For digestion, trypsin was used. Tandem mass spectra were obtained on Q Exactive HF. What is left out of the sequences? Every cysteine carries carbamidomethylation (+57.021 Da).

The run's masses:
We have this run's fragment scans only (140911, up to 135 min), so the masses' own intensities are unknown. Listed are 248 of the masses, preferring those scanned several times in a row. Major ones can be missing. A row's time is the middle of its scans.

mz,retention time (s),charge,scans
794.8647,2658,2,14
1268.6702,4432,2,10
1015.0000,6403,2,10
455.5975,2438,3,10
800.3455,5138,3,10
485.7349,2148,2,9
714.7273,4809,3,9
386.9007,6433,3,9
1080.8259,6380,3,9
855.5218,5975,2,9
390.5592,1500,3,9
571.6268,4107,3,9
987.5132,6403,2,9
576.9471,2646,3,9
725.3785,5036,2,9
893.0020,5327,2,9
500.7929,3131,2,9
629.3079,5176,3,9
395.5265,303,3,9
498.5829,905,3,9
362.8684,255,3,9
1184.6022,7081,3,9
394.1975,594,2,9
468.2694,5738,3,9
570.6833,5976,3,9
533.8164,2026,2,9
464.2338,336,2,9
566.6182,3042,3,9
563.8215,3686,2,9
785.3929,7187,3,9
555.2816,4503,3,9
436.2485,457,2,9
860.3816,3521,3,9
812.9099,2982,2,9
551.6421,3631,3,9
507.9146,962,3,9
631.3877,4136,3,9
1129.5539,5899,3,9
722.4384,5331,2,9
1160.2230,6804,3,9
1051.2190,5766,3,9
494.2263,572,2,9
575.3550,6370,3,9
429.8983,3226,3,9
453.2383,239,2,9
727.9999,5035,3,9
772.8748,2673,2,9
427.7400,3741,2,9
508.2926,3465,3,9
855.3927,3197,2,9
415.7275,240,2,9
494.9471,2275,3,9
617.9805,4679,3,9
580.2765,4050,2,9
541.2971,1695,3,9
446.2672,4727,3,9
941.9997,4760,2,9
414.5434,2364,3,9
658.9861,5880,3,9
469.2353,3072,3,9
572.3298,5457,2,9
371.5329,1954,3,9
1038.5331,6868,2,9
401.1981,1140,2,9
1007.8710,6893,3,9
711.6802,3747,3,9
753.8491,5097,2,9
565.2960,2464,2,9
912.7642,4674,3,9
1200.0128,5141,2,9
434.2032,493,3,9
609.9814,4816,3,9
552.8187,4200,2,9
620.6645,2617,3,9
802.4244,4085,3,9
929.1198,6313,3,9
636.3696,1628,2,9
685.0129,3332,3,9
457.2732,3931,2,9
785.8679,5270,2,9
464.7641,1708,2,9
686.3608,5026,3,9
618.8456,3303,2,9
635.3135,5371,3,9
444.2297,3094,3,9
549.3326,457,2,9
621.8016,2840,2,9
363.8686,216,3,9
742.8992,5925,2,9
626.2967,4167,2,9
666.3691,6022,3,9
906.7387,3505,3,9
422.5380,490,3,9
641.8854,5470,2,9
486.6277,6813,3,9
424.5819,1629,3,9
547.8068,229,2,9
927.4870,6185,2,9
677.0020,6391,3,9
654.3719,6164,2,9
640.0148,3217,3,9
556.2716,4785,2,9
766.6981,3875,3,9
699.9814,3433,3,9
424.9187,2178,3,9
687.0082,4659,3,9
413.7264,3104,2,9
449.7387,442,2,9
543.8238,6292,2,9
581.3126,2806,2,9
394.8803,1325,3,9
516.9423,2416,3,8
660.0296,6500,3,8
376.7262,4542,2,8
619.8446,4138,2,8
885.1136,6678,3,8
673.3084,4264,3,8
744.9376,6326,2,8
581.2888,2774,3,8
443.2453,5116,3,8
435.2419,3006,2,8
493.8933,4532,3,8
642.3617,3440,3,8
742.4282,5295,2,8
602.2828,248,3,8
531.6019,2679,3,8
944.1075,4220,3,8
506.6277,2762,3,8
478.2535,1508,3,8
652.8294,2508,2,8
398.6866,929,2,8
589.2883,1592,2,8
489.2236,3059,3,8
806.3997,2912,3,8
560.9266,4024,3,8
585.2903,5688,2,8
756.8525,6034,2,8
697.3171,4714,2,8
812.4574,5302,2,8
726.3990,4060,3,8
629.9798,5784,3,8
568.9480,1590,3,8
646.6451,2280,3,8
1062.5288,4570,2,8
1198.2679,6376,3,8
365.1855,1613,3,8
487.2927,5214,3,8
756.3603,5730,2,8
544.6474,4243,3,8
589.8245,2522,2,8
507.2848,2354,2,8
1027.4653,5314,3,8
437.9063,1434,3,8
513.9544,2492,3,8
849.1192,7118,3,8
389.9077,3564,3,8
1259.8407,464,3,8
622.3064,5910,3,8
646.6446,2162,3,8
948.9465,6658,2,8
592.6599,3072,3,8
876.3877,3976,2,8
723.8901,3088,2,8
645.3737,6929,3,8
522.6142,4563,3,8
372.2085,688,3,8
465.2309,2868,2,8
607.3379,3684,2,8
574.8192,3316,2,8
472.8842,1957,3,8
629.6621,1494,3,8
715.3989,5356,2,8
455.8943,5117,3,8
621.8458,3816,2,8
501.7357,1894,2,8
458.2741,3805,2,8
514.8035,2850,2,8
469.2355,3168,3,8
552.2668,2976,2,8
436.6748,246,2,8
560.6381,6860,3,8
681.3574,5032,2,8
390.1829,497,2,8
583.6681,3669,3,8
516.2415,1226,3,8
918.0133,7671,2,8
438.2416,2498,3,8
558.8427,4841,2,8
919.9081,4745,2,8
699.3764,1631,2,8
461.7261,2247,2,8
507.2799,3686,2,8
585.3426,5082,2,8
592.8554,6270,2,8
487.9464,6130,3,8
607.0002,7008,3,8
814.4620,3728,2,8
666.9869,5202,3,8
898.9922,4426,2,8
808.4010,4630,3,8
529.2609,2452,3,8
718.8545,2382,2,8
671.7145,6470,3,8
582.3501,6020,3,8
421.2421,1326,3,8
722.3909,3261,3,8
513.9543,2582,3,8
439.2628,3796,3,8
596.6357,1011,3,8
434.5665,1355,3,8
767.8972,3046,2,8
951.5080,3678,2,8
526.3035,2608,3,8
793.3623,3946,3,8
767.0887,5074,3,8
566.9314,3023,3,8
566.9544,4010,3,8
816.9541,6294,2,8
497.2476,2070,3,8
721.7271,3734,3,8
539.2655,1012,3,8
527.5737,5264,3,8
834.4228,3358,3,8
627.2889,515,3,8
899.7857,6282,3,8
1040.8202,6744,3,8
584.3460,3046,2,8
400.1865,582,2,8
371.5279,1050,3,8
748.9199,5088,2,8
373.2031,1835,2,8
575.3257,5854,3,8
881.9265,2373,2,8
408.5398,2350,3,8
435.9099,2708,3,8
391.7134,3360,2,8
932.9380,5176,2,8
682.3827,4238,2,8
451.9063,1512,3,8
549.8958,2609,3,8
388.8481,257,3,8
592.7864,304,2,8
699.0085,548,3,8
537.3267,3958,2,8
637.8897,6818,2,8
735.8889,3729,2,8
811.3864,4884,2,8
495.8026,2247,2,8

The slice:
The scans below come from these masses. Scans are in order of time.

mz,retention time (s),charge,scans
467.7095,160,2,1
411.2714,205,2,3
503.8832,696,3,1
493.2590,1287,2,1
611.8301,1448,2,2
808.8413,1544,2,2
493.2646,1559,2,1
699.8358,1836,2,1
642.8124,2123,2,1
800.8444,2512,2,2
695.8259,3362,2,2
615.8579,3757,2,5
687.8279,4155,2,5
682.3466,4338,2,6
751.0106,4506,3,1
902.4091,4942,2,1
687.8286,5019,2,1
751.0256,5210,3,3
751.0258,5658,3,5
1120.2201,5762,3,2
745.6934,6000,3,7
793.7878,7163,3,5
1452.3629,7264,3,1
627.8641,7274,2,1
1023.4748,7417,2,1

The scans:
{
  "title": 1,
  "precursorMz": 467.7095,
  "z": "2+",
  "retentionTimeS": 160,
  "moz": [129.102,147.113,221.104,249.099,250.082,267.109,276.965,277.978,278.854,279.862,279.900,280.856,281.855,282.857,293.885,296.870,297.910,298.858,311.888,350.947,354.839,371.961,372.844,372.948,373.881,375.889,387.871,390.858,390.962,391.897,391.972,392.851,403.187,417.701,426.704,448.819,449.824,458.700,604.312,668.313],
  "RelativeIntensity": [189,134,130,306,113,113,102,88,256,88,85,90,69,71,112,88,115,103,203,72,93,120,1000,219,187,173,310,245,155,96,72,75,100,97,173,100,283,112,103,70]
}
Match: EHMDKM(ox)K, probability 40%; else EHM(ox)DKMK, probability 20%; else other, probability 40%
Interpreted peaks (first sequence):
129.10,y1-H2O
147.11,y1
249.10,b2-H2O
267.11,b2
403.19,y6^2
458.70,precursor-H2O^2
604.31,y5-CH4SO
668.31,y5

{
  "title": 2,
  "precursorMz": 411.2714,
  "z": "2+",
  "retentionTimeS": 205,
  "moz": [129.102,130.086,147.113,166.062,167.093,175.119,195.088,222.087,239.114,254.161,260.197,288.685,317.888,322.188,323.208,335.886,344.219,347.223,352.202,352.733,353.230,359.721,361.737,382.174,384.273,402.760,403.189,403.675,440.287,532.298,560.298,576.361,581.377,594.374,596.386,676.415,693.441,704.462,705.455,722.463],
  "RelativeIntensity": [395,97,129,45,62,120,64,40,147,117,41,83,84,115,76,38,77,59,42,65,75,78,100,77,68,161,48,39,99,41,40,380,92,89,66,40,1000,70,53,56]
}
Match: KPRPPVK, probability 99%
Interpreted peaks:
129.10,y1-H2O
130.09,y1-NH3
147.11,y1
254.16,PR internal
288.69,b5^2
347.22,y6^2
402.76,precursor-NH3^2
440.29,y4
576.36,b5
596.39,y5
676.42,y6-NH3
693.44,y6

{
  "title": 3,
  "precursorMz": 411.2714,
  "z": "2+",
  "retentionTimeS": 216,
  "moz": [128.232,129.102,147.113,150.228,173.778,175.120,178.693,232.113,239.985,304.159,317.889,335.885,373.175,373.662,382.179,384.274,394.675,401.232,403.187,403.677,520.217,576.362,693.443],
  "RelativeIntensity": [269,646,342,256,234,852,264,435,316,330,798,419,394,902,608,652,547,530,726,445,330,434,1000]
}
Same precursor as scan 2 and at about the same time. Recurring here: scan 2's b5, y1 and y6.
Match: KPRPPVK, probability 90%
Interpreted peaks:
129.10,y1-H2O
147.11,y1
576.36,b5
693.44,y6

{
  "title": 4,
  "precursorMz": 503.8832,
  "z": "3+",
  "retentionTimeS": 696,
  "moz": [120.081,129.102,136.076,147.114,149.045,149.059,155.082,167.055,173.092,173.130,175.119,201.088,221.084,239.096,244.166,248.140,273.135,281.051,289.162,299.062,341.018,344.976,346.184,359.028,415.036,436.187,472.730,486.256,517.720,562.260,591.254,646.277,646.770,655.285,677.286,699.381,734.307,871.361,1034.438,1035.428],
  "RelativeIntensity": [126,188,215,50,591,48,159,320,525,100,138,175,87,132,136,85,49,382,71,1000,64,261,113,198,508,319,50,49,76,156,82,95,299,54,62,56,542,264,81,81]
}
Match: AEQFYHGDSEGNR, probability 99%
Interpreted peaks:
120.08,F immonium
136.08,Y immonium
173.09,a2
175.12,y1
201.09,b2
289.16,y2
346.18,y3
436.19,y8^2
517.72,y9^2
562.26,y5
591.25,y10^2
646.28,y11-H2O^2
646.77,y11-NH3^2
655.29,y11^2
677.29,y6
734.31,y7
871.36,y8
1034.44,y9
1035.43,b9

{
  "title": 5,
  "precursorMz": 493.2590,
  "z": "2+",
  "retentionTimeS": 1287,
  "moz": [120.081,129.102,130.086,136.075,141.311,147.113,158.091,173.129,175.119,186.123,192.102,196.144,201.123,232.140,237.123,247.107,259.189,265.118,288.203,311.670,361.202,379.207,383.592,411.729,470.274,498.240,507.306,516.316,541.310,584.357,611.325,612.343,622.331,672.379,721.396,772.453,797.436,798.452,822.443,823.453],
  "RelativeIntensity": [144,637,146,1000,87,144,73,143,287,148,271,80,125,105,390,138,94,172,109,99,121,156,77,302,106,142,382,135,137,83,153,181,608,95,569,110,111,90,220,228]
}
Match: YTVDKFGR, probability 99%
Interpreted peaks:
120.08,F immonium
136.08,Y immonium
158.09,y1-NH3
173.13,TV-CO internal
175.12,y1
201.12,TV internal
232.14,y2
237.12,a2
247.11,b2-H2O
265.12,b2
311.67,y5^2
361.20,y6^2
379.21,y3
411.73,y7^2
507.31,y4
622.33,y5
721.40,y6
822.44,y7
823.45,y7 13C

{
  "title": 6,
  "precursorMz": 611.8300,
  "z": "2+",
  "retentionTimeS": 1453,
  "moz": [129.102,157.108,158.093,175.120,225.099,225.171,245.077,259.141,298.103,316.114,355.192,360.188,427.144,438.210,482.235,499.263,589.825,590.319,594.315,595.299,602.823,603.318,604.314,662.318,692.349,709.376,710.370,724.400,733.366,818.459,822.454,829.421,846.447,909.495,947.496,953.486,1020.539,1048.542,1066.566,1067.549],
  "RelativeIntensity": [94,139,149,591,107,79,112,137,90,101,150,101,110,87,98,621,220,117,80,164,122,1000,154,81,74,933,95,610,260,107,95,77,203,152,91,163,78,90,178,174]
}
Match: unknown

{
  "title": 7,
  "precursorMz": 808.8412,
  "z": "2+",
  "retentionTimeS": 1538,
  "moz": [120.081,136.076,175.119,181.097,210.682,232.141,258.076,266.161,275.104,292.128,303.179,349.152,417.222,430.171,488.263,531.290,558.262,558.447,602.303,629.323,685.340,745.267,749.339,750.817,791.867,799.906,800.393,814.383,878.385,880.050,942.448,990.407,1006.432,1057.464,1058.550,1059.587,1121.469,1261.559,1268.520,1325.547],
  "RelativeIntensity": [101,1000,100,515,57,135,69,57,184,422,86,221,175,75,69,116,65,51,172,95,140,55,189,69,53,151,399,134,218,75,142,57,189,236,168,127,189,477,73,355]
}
Match: YQGFDQEM(ox)NANAGR, probability 99%
Interpreted peaks:
120.08,F immonium
136.08,Y immonium
175.12,y1
232.14,y2
275.10,b2-NH3
292.13,b2
303.18,y3
349.15,b3
417.22,y4
488.26,y5
602.30,y6
685.34,y7-CH4SO
749.34,y7
814.38,y8-CH4SO
878.39,y8
1006.43,y9
1057.46,y10-CH4SO
1121.47,y10
1261.56,y12-CH4SO
1268.52,y11
1325.55,y12

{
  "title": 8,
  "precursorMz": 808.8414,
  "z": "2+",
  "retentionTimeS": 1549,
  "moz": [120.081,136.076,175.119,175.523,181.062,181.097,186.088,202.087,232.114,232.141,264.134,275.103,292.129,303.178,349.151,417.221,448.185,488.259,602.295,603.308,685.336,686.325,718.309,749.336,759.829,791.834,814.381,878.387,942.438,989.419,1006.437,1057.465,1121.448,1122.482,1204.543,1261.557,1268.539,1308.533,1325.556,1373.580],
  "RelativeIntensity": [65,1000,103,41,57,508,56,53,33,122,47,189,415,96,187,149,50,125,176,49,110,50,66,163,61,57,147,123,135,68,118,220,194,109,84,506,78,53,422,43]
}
The same precursor as scan 7 and at about the same time. Recurring here: scan 7's y3, y4, y5, y7, y8, y9, y11 and y12.
Match: YQGFDQEM(ox)NANAGR, probability 99%
Interpreted peaks:
120.08,F immonium
136.08,Y immonium
175.12,y1
186.09,QG internal
232.14,y2
264.13,a2
275.10,b2-NH3
292.13,b2
303.18,y3
349.15,b3
417.22,y4
448.19,QGFD internal
488.26,y5
685.34,y7-CH4SO
718.31,y13-H2O^2
749.34,y7
814.38,y8-CH4SO
878.39,y8
942.44,y9-CH4SO
989.42,y9-NH3
1006.44,y9
1057.47,y10-CH4SO
1204.54,y11-CH4SO
1261.56,y12-CH4SO
1268.54,y11
1308.53,y12-NH3
1325.56,y12

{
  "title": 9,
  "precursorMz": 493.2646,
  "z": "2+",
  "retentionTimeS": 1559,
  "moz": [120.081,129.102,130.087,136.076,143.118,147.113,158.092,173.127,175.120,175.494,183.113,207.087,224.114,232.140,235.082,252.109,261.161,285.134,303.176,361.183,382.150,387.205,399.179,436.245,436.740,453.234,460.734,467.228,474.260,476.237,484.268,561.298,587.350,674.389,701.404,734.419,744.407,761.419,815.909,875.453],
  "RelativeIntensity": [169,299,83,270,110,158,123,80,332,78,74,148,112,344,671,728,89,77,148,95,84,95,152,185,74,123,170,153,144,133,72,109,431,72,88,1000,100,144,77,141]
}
Match: NHFILEGR, probability 99%
Interpreted peaks:
120.08,F immonium
158.09,y1-NH3
175.12,y1
224.11,a2
232.14,y2
235.08,b2-NH3
252.11,b2
261.16,FI internal
285.13,HF internal
361.18,y3
382.15,b3-NH3
399.18,b3
436.25,y7^2
474.26,y4
484.27,precursor-H2O^2
587.35,y5
734.42,y6

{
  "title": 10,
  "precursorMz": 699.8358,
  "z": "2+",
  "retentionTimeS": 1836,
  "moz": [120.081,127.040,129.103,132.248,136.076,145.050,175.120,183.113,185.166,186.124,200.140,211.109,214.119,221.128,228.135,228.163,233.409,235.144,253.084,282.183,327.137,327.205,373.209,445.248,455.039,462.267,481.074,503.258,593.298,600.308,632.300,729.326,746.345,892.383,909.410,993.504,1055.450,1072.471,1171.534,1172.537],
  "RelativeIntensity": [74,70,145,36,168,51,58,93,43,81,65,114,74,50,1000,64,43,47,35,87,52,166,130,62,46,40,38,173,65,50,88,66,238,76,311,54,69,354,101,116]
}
Match: INVYYNEGNQGK, probability 99%
Interpreted peaks:
129.10,y1-H2O
136.08,Y immonium
186.12,y2-H2O
200.14,a2
211.11,b2-NH3
214.12,NV internal
228.14,b2
327.14,YY internal
327.21,b3
503.26,y5
632.30,y6
729.33,y7-NH3
746.35,y7
892.38,y8-NH3
909.41,y8
1055.45,y9-NH3
1072.47,y9
1171.53,y10
1172.54,y10 13C

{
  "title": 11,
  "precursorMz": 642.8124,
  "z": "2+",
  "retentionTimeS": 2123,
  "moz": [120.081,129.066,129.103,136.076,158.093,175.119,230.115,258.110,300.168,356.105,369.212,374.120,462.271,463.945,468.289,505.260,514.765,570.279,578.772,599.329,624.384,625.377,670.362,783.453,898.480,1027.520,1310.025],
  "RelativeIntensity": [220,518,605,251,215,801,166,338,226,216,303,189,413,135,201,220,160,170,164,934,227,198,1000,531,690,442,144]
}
Match: GAEEDLAHSSIR, probability 99%
Interpreted peaks:
129.07,b2
158.09,y1-NH3
175.12,y1
230.12,a3
258.11,b3
374.12,EED internal
462.27,y4
505.26,y9-H2O^2
570.28,y10-NH3^2
599.33,y5
670.36,y6
783.45,y7
898.48,y8
1027.52,y9

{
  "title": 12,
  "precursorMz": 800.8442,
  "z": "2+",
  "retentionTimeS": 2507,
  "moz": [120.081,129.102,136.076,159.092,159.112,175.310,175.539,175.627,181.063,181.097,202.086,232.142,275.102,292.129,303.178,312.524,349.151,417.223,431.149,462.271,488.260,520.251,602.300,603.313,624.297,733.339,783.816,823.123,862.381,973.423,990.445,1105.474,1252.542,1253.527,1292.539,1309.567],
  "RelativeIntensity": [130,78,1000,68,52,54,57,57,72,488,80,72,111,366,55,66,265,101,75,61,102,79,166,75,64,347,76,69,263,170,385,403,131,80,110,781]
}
Against scan 7, this peptide measures about 15.99 Da lighter. Recurring here: scan 7's b2, b3, y2, y3, y4, y5 and y6. Moved by the same mass: scan 7's y7 to 733.34, y8 to 862.38, y9 to 990.45, y10 to 1105.47, y11 to 1252.54.
Match: YQGFDQEMNANAGR, probability 99%
Interpreted peaks:
120.08,F immonium
136.08,Y immonium
232.14,y2
275.10,b2-NH3
292.13,b2
303.18,y3
349.15,b3
417.22,y4
488.26,y5
602.30,y6
733.34,y7
862.38,y8
973.42,y9-NH3
990.45,y9
1105.47,y10
1252.54,y11
1292.54,y12-NH3
1309.57,y12

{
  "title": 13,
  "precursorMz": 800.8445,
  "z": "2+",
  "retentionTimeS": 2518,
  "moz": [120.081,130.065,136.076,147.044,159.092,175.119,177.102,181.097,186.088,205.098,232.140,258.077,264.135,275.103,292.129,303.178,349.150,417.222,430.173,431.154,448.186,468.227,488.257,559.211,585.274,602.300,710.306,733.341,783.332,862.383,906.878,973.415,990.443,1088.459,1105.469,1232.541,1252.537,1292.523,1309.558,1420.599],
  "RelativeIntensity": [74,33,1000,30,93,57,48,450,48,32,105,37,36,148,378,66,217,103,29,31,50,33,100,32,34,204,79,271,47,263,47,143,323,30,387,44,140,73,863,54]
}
The same precursor as scan 12 and at about the same time. The peaks in common include that scan's y5, y6, y7, y8, y9, y10, y11 and y12.
Match: YQGFDQEMNANAGR, probability 99%
Interpreted peaks:
120.08,F immonium
136.08,Y immonium
175.12,y1
177.10,GF-CO internal
186.09,QG internal
205.10,GF internal
232.14,y2
264.14,a2
275.10,b2-NH3
292.13,b2
303.18,y3
349.15,b3
417.22,y4
448.19,QGFD internal
488.26,y5
585.27,y6-NH3
602.30,y6
710.31,y13-H2O^2
733.34,y7
862.38,y8
973.42,y9-NH3
990.44,y9
1105.47,y10
1252.54,y11
1292.52,y12-NH3
1309.56,y12
1420.60,y13-NH3

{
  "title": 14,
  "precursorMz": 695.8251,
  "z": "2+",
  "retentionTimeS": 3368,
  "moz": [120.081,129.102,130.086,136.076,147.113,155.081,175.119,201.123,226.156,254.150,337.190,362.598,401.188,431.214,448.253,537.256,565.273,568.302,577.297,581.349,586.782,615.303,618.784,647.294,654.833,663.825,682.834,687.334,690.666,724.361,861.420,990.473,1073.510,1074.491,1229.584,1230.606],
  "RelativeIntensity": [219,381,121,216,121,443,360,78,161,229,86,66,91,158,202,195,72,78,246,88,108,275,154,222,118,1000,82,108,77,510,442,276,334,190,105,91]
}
Match: PGVM(ox)EHFETATR, probability 99%
Interpreted peaks:
120.08,F immonium
155.08,b2
175.12,y1
226.16,a3
254.15,b3
401.19,b4
431.21,y7^2
448.25,y4
577.30,y5
615.30,y11-CH4SO^2
618.78,y10^2
647.29,y11^2
663.83,precursor-CH4SO^2
724.36,y6
861.42,y7
990.47,y8
1229.58,y11-CH4SO

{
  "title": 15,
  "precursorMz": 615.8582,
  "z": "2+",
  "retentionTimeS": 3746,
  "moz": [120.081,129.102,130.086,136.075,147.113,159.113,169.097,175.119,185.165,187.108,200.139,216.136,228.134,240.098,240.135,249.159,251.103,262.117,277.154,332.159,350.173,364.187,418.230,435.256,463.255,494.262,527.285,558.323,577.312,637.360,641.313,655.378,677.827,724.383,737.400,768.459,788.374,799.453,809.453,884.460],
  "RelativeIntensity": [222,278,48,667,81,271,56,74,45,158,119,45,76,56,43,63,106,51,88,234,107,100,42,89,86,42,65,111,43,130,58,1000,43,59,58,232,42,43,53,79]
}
Match: VSYLLPPGSAVK, probability 99%
Interpreted peaks:
129.10,y1-H2O
130.09,y1-NH3
136.08,Y immonium
147.11,y1
159.11,a2
169.10,b2-H2O
187.11,b2
249.16,YL-CO internal
251.10,SY internal
277.15,YL internal
332.16,b3-H2O
350.17,b3
364.19,SYL internal
463.26,b4
558.32,y6
637.36,y7-H2O
655.38,y7
768.46,y8
809.45,b8-H2O

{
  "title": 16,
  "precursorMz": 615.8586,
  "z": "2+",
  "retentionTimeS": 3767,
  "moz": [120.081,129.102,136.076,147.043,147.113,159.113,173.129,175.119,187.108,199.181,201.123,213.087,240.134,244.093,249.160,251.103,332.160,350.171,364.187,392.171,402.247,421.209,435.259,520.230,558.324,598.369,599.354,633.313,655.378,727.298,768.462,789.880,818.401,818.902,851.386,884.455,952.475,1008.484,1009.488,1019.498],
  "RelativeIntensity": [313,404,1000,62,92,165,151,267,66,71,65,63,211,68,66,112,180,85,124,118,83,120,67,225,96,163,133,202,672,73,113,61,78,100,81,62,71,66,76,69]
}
The same precursor as scan 15 and at about the same time. Recurring here: that scan's b2, b3, y1, y6, y7 and y8.
Match: VSYLLPPGSAVK, probability 99%
Interpreted peaks:
129.10,y1-H2O
136.08,Y immonium
147.11,y1
159.11,a2
187.11,b2
332.16,b3-H2O
350.17,b3
364.19,SYL internal
558.32,y6
655.38,y7
768.46,y8

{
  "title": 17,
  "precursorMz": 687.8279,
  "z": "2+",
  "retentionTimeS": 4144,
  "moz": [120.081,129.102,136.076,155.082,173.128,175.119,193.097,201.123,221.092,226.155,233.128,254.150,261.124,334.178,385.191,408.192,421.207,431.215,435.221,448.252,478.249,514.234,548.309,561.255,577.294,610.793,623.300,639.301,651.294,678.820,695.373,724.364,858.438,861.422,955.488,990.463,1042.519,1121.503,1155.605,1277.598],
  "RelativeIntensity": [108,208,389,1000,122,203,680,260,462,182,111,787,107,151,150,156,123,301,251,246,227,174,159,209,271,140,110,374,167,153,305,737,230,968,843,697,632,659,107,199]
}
Relative to scan 14, this peptide measures about 15.99 Da lighter. Shared peaks include scan 14's b3, y1, y4, y5, y6, y7, y7^2 and y8. Shifted by that mass, divided by the ion's charge: scan 14's b4 to 385.19, y10^2 to 610.79, y11^2 to 639.30.
Match: PGVMEHFETATR, probability 99%
Interpreted peaks:
120.08,F immonium
155.08,b2
175.12,y1
226.16,a3
254.15,b3
385.19,b4
431.22,y7^2
448.25,y4
514.23,b5
561.26,y9^2
577.29,y5
610.79,y10^2
623.30,a6
639.30,y11^2
651.29,b6
678.82,precursor-H2O^2
724.36,y6
861.42,y7
990.46,y8
1121.50,y9
1277.60,y11

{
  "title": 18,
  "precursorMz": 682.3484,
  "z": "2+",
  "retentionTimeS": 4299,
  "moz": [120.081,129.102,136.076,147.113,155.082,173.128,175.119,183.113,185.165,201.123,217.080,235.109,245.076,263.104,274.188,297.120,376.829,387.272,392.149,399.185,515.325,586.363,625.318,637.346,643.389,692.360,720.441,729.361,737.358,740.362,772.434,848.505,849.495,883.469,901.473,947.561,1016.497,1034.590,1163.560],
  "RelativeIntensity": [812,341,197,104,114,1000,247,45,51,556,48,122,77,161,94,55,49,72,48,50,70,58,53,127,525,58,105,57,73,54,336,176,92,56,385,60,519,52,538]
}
Match: SLFDEEGAQIVR, probability 99%
Interpreted peaks:
120.08,F immonium
173.13,a2
175.12,y1
183.11,b2-H2O
201.12,b2
217.08,DE-CO internal
235.11,FD-CO internal
245.08,DE internal
263.10,FD internal
274.19,y2
387.27,y3
515.33,y4
586.36,y5
643.39,y6
772.43,y7
883.47,y8-H2O
901.47,y8
1016.50,y9
1163.56,y10

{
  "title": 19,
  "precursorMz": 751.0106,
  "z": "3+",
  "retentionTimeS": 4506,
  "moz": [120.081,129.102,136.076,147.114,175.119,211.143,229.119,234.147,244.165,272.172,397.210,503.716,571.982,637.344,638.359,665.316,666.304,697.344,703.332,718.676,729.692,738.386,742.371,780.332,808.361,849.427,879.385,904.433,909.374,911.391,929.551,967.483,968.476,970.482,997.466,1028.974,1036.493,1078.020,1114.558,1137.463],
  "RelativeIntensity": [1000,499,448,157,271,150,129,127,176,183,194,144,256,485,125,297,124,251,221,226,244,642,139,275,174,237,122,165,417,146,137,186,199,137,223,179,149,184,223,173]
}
Match: NGHNEIDEPMFTQPLMYSK, probability 99%
Interpreted peaks:
120.08,F immonium
129.10,y1-H2O
136.08,Y immonium
147.11,y1
211.14,PL internal
229.12,ID internal
234.15,y2
397.21,y3
503.72,b9^2
738.39,y6
780.33,b7
849.43,y7-NH3
909.37,b8
967.48,y8
1114.56,y9
1137.46,b10

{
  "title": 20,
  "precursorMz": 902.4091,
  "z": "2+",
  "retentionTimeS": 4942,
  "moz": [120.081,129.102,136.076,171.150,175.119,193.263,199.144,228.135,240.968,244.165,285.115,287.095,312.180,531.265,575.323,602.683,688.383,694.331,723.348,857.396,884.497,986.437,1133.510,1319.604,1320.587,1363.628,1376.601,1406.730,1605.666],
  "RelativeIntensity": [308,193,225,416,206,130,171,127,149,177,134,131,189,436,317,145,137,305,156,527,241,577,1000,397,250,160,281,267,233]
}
Match: VVDNGWFEYYGGQGGR, probability 99%
Interpreted peaks:
120.08,F immonium
136.08,Y immonium
171.15,a2
175.12,y1
199.14,b2
531.27,y6
694.33,y7
857.40,y8
986.44,y9
1133.51,y10
1319.60,y11
1376.60,y12
1605.67,y14

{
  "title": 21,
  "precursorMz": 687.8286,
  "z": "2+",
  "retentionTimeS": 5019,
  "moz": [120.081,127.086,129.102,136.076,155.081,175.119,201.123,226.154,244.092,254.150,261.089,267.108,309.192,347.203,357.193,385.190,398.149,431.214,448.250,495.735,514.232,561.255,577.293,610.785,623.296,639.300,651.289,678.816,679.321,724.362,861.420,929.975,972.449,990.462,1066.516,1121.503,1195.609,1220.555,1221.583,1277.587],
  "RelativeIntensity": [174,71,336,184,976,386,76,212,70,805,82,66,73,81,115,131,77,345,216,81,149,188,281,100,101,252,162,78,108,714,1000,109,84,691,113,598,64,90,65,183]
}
The same precursor as scan 17, but 15 min later. The peaks in common include scan 17's y7, y7^2, y8, y9, y9^2, y10^2, y11 and y11^2.
Match: PGVMEHFETATR, probability 99%
Interpreted peaks:
120.08,F immonium
127.09,a2
155.08,b2
175.12,y1
226.15,a3
254.15,b3
261.09,ME internal
267.11,EH internal
347.20,y3
357.19,a4
385.19,b4
398.15,MEH internal
431.21,y7^2
448.25,y4
495.74,y8^2
514.23,b5
561.26,y9^2
577.29,y5
610.79,y10^2
623.30,a6
639.30,y11^2
651.29,b6
678.82,precursor-H2O^2
679.32,precursor-H2O^2 13C
724.36,y6
861.42,y7
972.45,y8-H2O
990.46,y8
1121.50,y9
1277.59,y11

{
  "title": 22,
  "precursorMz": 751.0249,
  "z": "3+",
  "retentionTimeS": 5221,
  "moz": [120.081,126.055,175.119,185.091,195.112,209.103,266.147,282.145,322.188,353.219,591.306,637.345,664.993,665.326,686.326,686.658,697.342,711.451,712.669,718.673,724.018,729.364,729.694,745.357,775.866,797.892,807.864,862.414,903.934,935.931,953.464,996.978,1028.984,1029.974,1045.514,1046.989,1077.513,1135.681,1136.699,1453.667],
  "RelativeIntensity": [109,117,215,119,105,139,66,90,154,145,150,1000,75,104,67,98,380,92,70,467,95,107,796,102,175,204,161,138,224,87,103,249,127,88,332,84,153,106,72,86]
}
Match: PPSVM(ox)EHFETATRDPAFFR, probability 99%
Interpreted peaks:
120.08,F immonium
175.12,y1
185.09,PS internal
195.11,b2
282.15,b3
322.19,y2
591.31,y10^2
637.35,y5
686.33,y17^3
686.66,y17^3 13C
718.67,y18^3
729.36,y12^2
729.69,precursor-CH4SO^3
745.36,precursor-NH3^3
797.89,y13^2
807.86,b14^2
862.41,y14^2
903.93,y15-CH4SO^2
935.93,y15^2
996.98,y17-CH4SO^2
1028.98,y17^2
1029.97,b18-H2O^2
1045.51,y18-CH4SO^2
1077.51,y18^2

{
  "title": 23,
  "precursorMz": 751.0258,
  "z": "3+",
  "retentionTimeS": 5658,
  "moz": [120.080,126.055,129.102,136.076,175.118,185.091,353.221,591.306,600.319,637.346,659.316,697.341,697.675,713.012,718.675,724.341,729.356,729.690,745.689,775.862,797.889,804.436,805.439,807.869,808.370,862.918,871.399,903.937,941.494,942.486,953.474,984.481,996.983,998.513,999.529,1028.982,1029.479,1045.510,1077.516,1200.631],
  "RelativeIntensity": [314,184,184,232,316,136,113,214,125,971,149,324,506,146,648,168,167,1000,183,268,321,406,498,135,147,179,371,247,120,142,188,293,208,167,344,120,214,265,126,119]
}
The same precursor as scan 22, but 7 min later. Shared peaks include that scan's y1, y5, y10^2, y12^2, y13^2, y17^2, y18^2 and y18^3.
Match: PPSVM(ox)EHFETATRDPAFFR, probability 90%
Interpreted peaks:
120.08,F immonium
175.12,y1
591.31,y10^2
637.35,y5
718.68,y18^3
729.36,y12^2
729.69,precursor-CH4SO^3
797.89,y13^2
807.87,b14^2
808.37,b14^2 13C
996.98,y17-CH4SO^2
1028.98,y17^2
1029.48,y17^2 13C
1045.51,y18-CH4SO^2
1077.52,y18^2

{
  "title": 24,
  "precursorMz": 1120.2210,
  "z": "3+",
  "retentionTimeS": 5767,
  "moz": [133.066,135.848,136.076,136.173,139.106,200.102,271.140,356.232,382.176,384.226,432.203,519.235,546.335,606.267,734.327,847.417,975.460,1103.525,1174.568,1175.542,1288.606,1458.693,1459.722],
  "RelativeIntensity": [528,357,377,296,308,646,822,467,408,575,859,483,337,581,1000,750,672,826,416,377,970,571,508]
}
Match: unassigned

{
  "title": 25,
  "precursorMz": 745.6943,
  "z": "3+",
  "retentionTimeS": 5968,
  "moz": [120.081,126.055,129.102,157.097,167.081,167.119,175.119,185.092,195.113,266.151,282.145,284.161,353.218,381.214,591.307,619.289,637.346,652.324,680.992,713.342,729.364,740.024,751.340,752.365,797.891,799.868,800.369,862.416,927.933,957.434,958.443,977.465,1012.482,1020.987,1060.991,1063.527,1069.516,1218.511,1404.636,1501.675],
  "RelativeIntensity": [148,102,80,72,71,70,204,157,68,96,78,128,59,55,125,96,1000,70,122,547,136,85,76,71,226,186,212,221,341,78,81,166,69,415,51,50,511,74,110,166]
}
Compared with scan 22, this peptide measures about 15.99 Da lighter. Recurring here: that scan's b2, b3, y1, y5, y10^2, y12^2, y13^2 and y14^2. Shifted by that mass, divided by the ion's charge: that scan's b14^2 to 799.87, y15^2 to 927.93, y17^2 to 1020.99, y17^3 to 680.99, y18^2 to 1069.52.
Match: PPSVMEHFETATRDPAFFR, probability 99%
Interpreted peaks:
120.08,F immonium
157.10,PS-CO internal
167.08,PS-H2O internal
167.12,a2
175.12,y1
185.09,PS internal
195.11,b2
266.15,PSV-H2O internal
282.15,b3
284.16,PSV internal
353.22,a4
381.21,b4
591.31,y10^2
637.35,y5
680.99,y17^3
713.34,y18^3
729.36,y12^2
740.02,precursor-NH3^3
797.89,y13^2
799.87,b14^2
800.37,b14^2 13C
862.42,y14^2
927.93,y15^2
977.47,y16^2
1020.99,y17^2
1060.99,y18-NH3^2
1063.53,y9-NH3
1069.52,y18^2

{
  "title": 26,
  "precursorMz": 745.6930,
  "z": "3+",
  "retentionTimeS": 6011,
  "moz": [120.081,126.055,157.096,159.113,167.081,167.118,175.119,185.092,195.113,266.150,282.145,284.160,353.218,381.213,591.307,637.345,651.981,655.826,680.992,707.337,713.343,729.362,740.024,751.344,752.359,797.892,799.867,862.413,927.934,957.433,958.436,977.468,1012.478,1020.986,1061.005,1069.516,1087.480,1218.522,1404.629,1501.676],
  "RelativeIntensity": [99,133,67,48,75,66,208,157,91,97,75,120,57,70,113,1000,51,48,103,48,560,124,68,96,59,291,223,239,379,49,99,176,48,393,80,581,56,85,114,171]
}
The same precursor as scan 25. The peaks in common include that scan's y13^2, y14^2, y15^2, y16^2, y17^2, y17^3, y18^2 and y18^3.
Match: PPSVMEHFETATRDPAFFR, probability 99%
Interpreted peaks:
120.08,F immonium
157.10,PS-CO internal
167.08,PS-H2O internal
167.12,a2
175.12,y1
185.09,PS internal
195.11,b2
266.15,PSV-H2O internal
282.15,b3
284.16,PSV internal
353.22,a4
381.21,b4
591.31,y10^2
637.35,y5
651.98,y16^3
655.83,y11^2
680.99,y17^3
713.34,y18^3
729.36,y12^2
740.02,precursor-NH3^3
797.89,y13^2
799.87,b14^2
862.41,y14^2
927.93,y15^2
977.47,y16^2
1012.48,y17-NH3^2
1020.99,y17^2
1061.01,y18-NH3^2
1069.52,y18^2

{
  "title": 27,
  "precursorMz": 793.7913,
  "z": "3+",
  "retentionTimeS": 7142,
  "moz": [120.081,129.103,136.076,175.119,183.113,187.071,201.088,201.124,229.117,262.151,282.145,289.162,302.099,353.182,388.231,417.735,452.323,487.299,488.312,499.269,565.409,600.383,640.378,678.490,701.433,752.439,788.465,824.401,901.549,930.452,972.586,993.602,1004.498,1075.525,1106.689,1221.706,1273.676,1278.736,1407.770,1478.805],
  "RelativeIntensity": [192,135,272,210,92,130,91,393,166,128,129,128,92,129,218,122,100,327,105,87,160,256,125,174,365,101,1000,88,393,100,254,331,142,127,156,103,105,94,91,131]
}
Match: K(me)PLVIIAEDIDGEALSTLVVNR, probability 50%; else other, probability 50%
Interpreted peaks:
175.12,y1
183.11,LS-H2O internal
187.07,GE internal
201.09,AE internal
201.12,LS internal
229.12,DI internal
289.16,y2
302.10,DGE internal
388.23,y3
452.32,b4
487.30,y4
565.41,b5
600.38,y5
678.49,b6
701.43,y6
788.47,y7
901.55,y8
972.59,y9
993.60,b9
1106.69,b10
1221.71,b11
1273.68,y12
1278.74,b12
1407.77,b13
1478.81,b14

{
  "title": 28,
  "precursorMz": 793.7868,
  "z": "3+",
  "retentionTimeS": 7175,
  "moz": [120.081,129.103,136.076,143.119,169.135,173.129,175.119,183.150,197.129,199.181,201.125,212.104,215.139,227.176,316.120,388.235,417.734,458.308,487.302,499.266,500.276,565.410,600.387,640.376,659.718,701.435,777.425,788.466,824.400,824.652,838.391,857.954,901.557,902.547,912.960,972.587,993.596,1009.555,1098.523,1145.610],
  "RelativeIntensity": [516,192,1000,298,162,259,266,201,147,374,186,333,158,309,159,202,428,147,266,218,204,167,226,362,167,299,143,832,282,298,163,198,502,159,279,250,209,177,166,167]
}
Match: K(me)PLVIIAEDIDGEALSTLVVNR, probability 25%; else KPLVIIAED(me)IDGEALSTLVVNR, probability 5%; else other, probability 70%
Interpreted peaks (first sequence):
175.12,y1
388.24,y3
487.30,y4
565.41,b5
600.39,y5
701.44,y6
788.47,y7
901.56,y8
972.59,y9
993.60,b9

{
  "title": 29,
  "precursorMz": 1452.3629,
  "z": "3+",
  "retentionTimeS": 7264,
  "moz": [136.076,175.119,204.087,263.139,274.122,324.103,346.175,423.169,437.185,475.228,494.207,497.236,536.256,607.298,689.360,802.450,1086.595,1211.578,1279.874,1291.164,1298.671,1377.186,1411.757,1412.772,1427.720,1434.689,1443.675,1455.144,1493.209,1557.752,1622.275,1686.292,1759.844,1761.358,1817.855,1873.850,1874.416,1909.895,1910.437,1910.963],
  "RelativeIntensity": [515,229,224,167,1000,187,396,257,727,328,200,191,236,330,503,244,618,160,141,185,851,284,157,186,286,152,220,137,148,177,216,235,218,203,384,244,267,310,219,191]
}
Match: LCYVALDFEQEMTTAASSSSLEKSYELPDGQVITIGNER as its M+3 isotope, probability 85%; else other, probability 15%
Interpreted peaks:
136.08,Y immonium
175.12,y1
263.14,YV internal
274.12,b2
324.10,CY internal
423.17,CYV internal
437.19,b3
475.23,y4
494.21,CYVA internal
497.24,PDGQV internal
536.26,b4
607.30,b5
689.36,y6
802.45,y7
1086.60,y10
1298.67,y12
1411.76,y13
1412.77,y13 13C

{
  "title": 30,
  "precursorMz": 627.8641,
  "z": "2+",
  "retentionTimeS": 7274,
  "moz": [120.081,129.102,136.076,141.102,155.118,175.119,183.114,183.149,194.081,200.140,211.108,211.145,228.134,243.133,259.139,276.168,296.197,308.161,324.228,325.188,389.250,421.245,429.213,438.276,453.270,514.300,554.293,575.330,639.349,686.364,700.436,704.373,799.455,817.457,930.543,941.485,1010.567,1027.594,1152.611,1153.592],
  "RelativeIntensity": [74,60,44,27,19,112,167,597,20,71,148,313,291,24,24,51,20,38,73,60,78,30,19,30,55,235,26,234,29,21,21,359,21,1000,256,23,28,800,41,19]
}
Match: LNPILEWLTR, probability 99%
Interpreted peaks:
175.12,y1
183.15,PI-CO internal
200.14,a2
211.11,b2-NH3
211.15,PI internal
228.13,b2
243.13,LE internal
259.14,y2-NH3
276.17,y2
308.16,b3-NH3
324.23,PIL internal
325.19,b3
389.25,y3
421.25,b4-NH3
429.21,LEW internal
438.28,b4
453.27,PILE internal
514.30,y8^2
575.33,y4
639.35,PILEW internal
686.36,y5-H2O
704.37,y5
817.46,y6
930.54,y7
1010.57,y8-NH3
1027.59,y8

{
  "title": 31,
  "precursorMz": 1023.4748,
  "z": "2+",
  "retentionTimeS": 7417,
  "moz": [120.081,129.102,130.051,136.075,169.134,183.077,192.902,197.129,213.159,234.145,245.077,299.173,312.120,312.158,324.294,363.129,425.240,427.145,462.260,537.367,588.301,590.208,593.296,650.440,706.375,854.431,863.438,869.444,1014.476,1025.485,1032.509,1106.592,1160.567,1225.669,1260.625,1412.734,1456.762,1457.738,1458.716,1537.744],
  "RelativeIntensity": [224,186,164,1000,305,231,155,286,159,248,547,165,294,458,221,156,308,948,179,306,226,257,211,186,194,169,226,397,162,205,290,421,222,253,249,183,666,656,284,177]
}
Match: (pyro)-QAEDYPVDLYYLMDLSK, probability 99%
Interpreted peaks:
129.10,y1-H2O
136.08,Y immonium
169.13,PV-CO internal
183.08,b2
197.13,PV internal
234.15,y2
245.08,ED internal
312.12,b3
312.16,PVD internal
425.24,PVDL internal
427.15,b4
462.26,y4
588.30,PVDLY internal
590.21,b5
593.30,y5
706.38,y6
869.44,y7
1014.48,precursor-H2O^2
1032.51,y8
1260.63,y10
1456.76,y12

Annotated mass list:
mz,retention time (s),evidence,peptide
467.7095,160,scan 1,EHMDKM(ox)K (only a guess)
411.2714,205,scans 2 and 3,KPRPPVK
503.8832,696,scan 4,AEQFYHGDSEGNR
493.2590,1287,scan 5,YTVDKFGR
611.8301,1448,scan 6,unknown
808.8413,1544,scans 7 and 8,YQGFDQEM(ox)NANAGR
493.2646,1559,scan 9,NHFILEGR
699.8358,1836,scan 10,INVYYNEGNQGK
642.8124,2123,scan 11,GAEEDLAHSSIR
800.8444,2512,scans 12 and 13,YQGFDQEMNANAGR
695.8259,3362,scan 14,PGVM(ox)EHFETATR
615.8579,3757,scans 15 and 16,VSYLLPPGSAVK
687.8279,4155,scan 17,PGVMEHFETATR
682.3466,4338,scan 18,SLFDEEGAQIVR
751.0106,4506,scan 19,NGHNEIDEPMFTQPLMYSK
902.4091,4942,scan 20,VVDNGWFEYYGGQGGR
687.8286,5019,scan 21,PGVMEHFETATR
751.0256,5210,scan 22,PPSVM(ox)EHFETATRDPAFFR
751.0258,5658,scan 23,PPSVM(ox)EHFETATRDPAFFR
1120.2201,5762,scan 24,unknown
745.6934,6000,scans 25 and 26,PPSVMEHFETATRDPAFFR
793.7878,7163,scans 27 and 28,K(me)PLVIIAEDIDGEALSTLVVNR (uncertain)
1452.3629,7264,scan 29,LCYVALDFEQEMTTAASSSSLEKSYELPDGQVITIGNER as its M+3 isotope
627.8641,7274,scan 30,LNPILEWLTR
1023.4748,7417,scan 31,(pyro)-QAEDYPVDLYYLMDLSK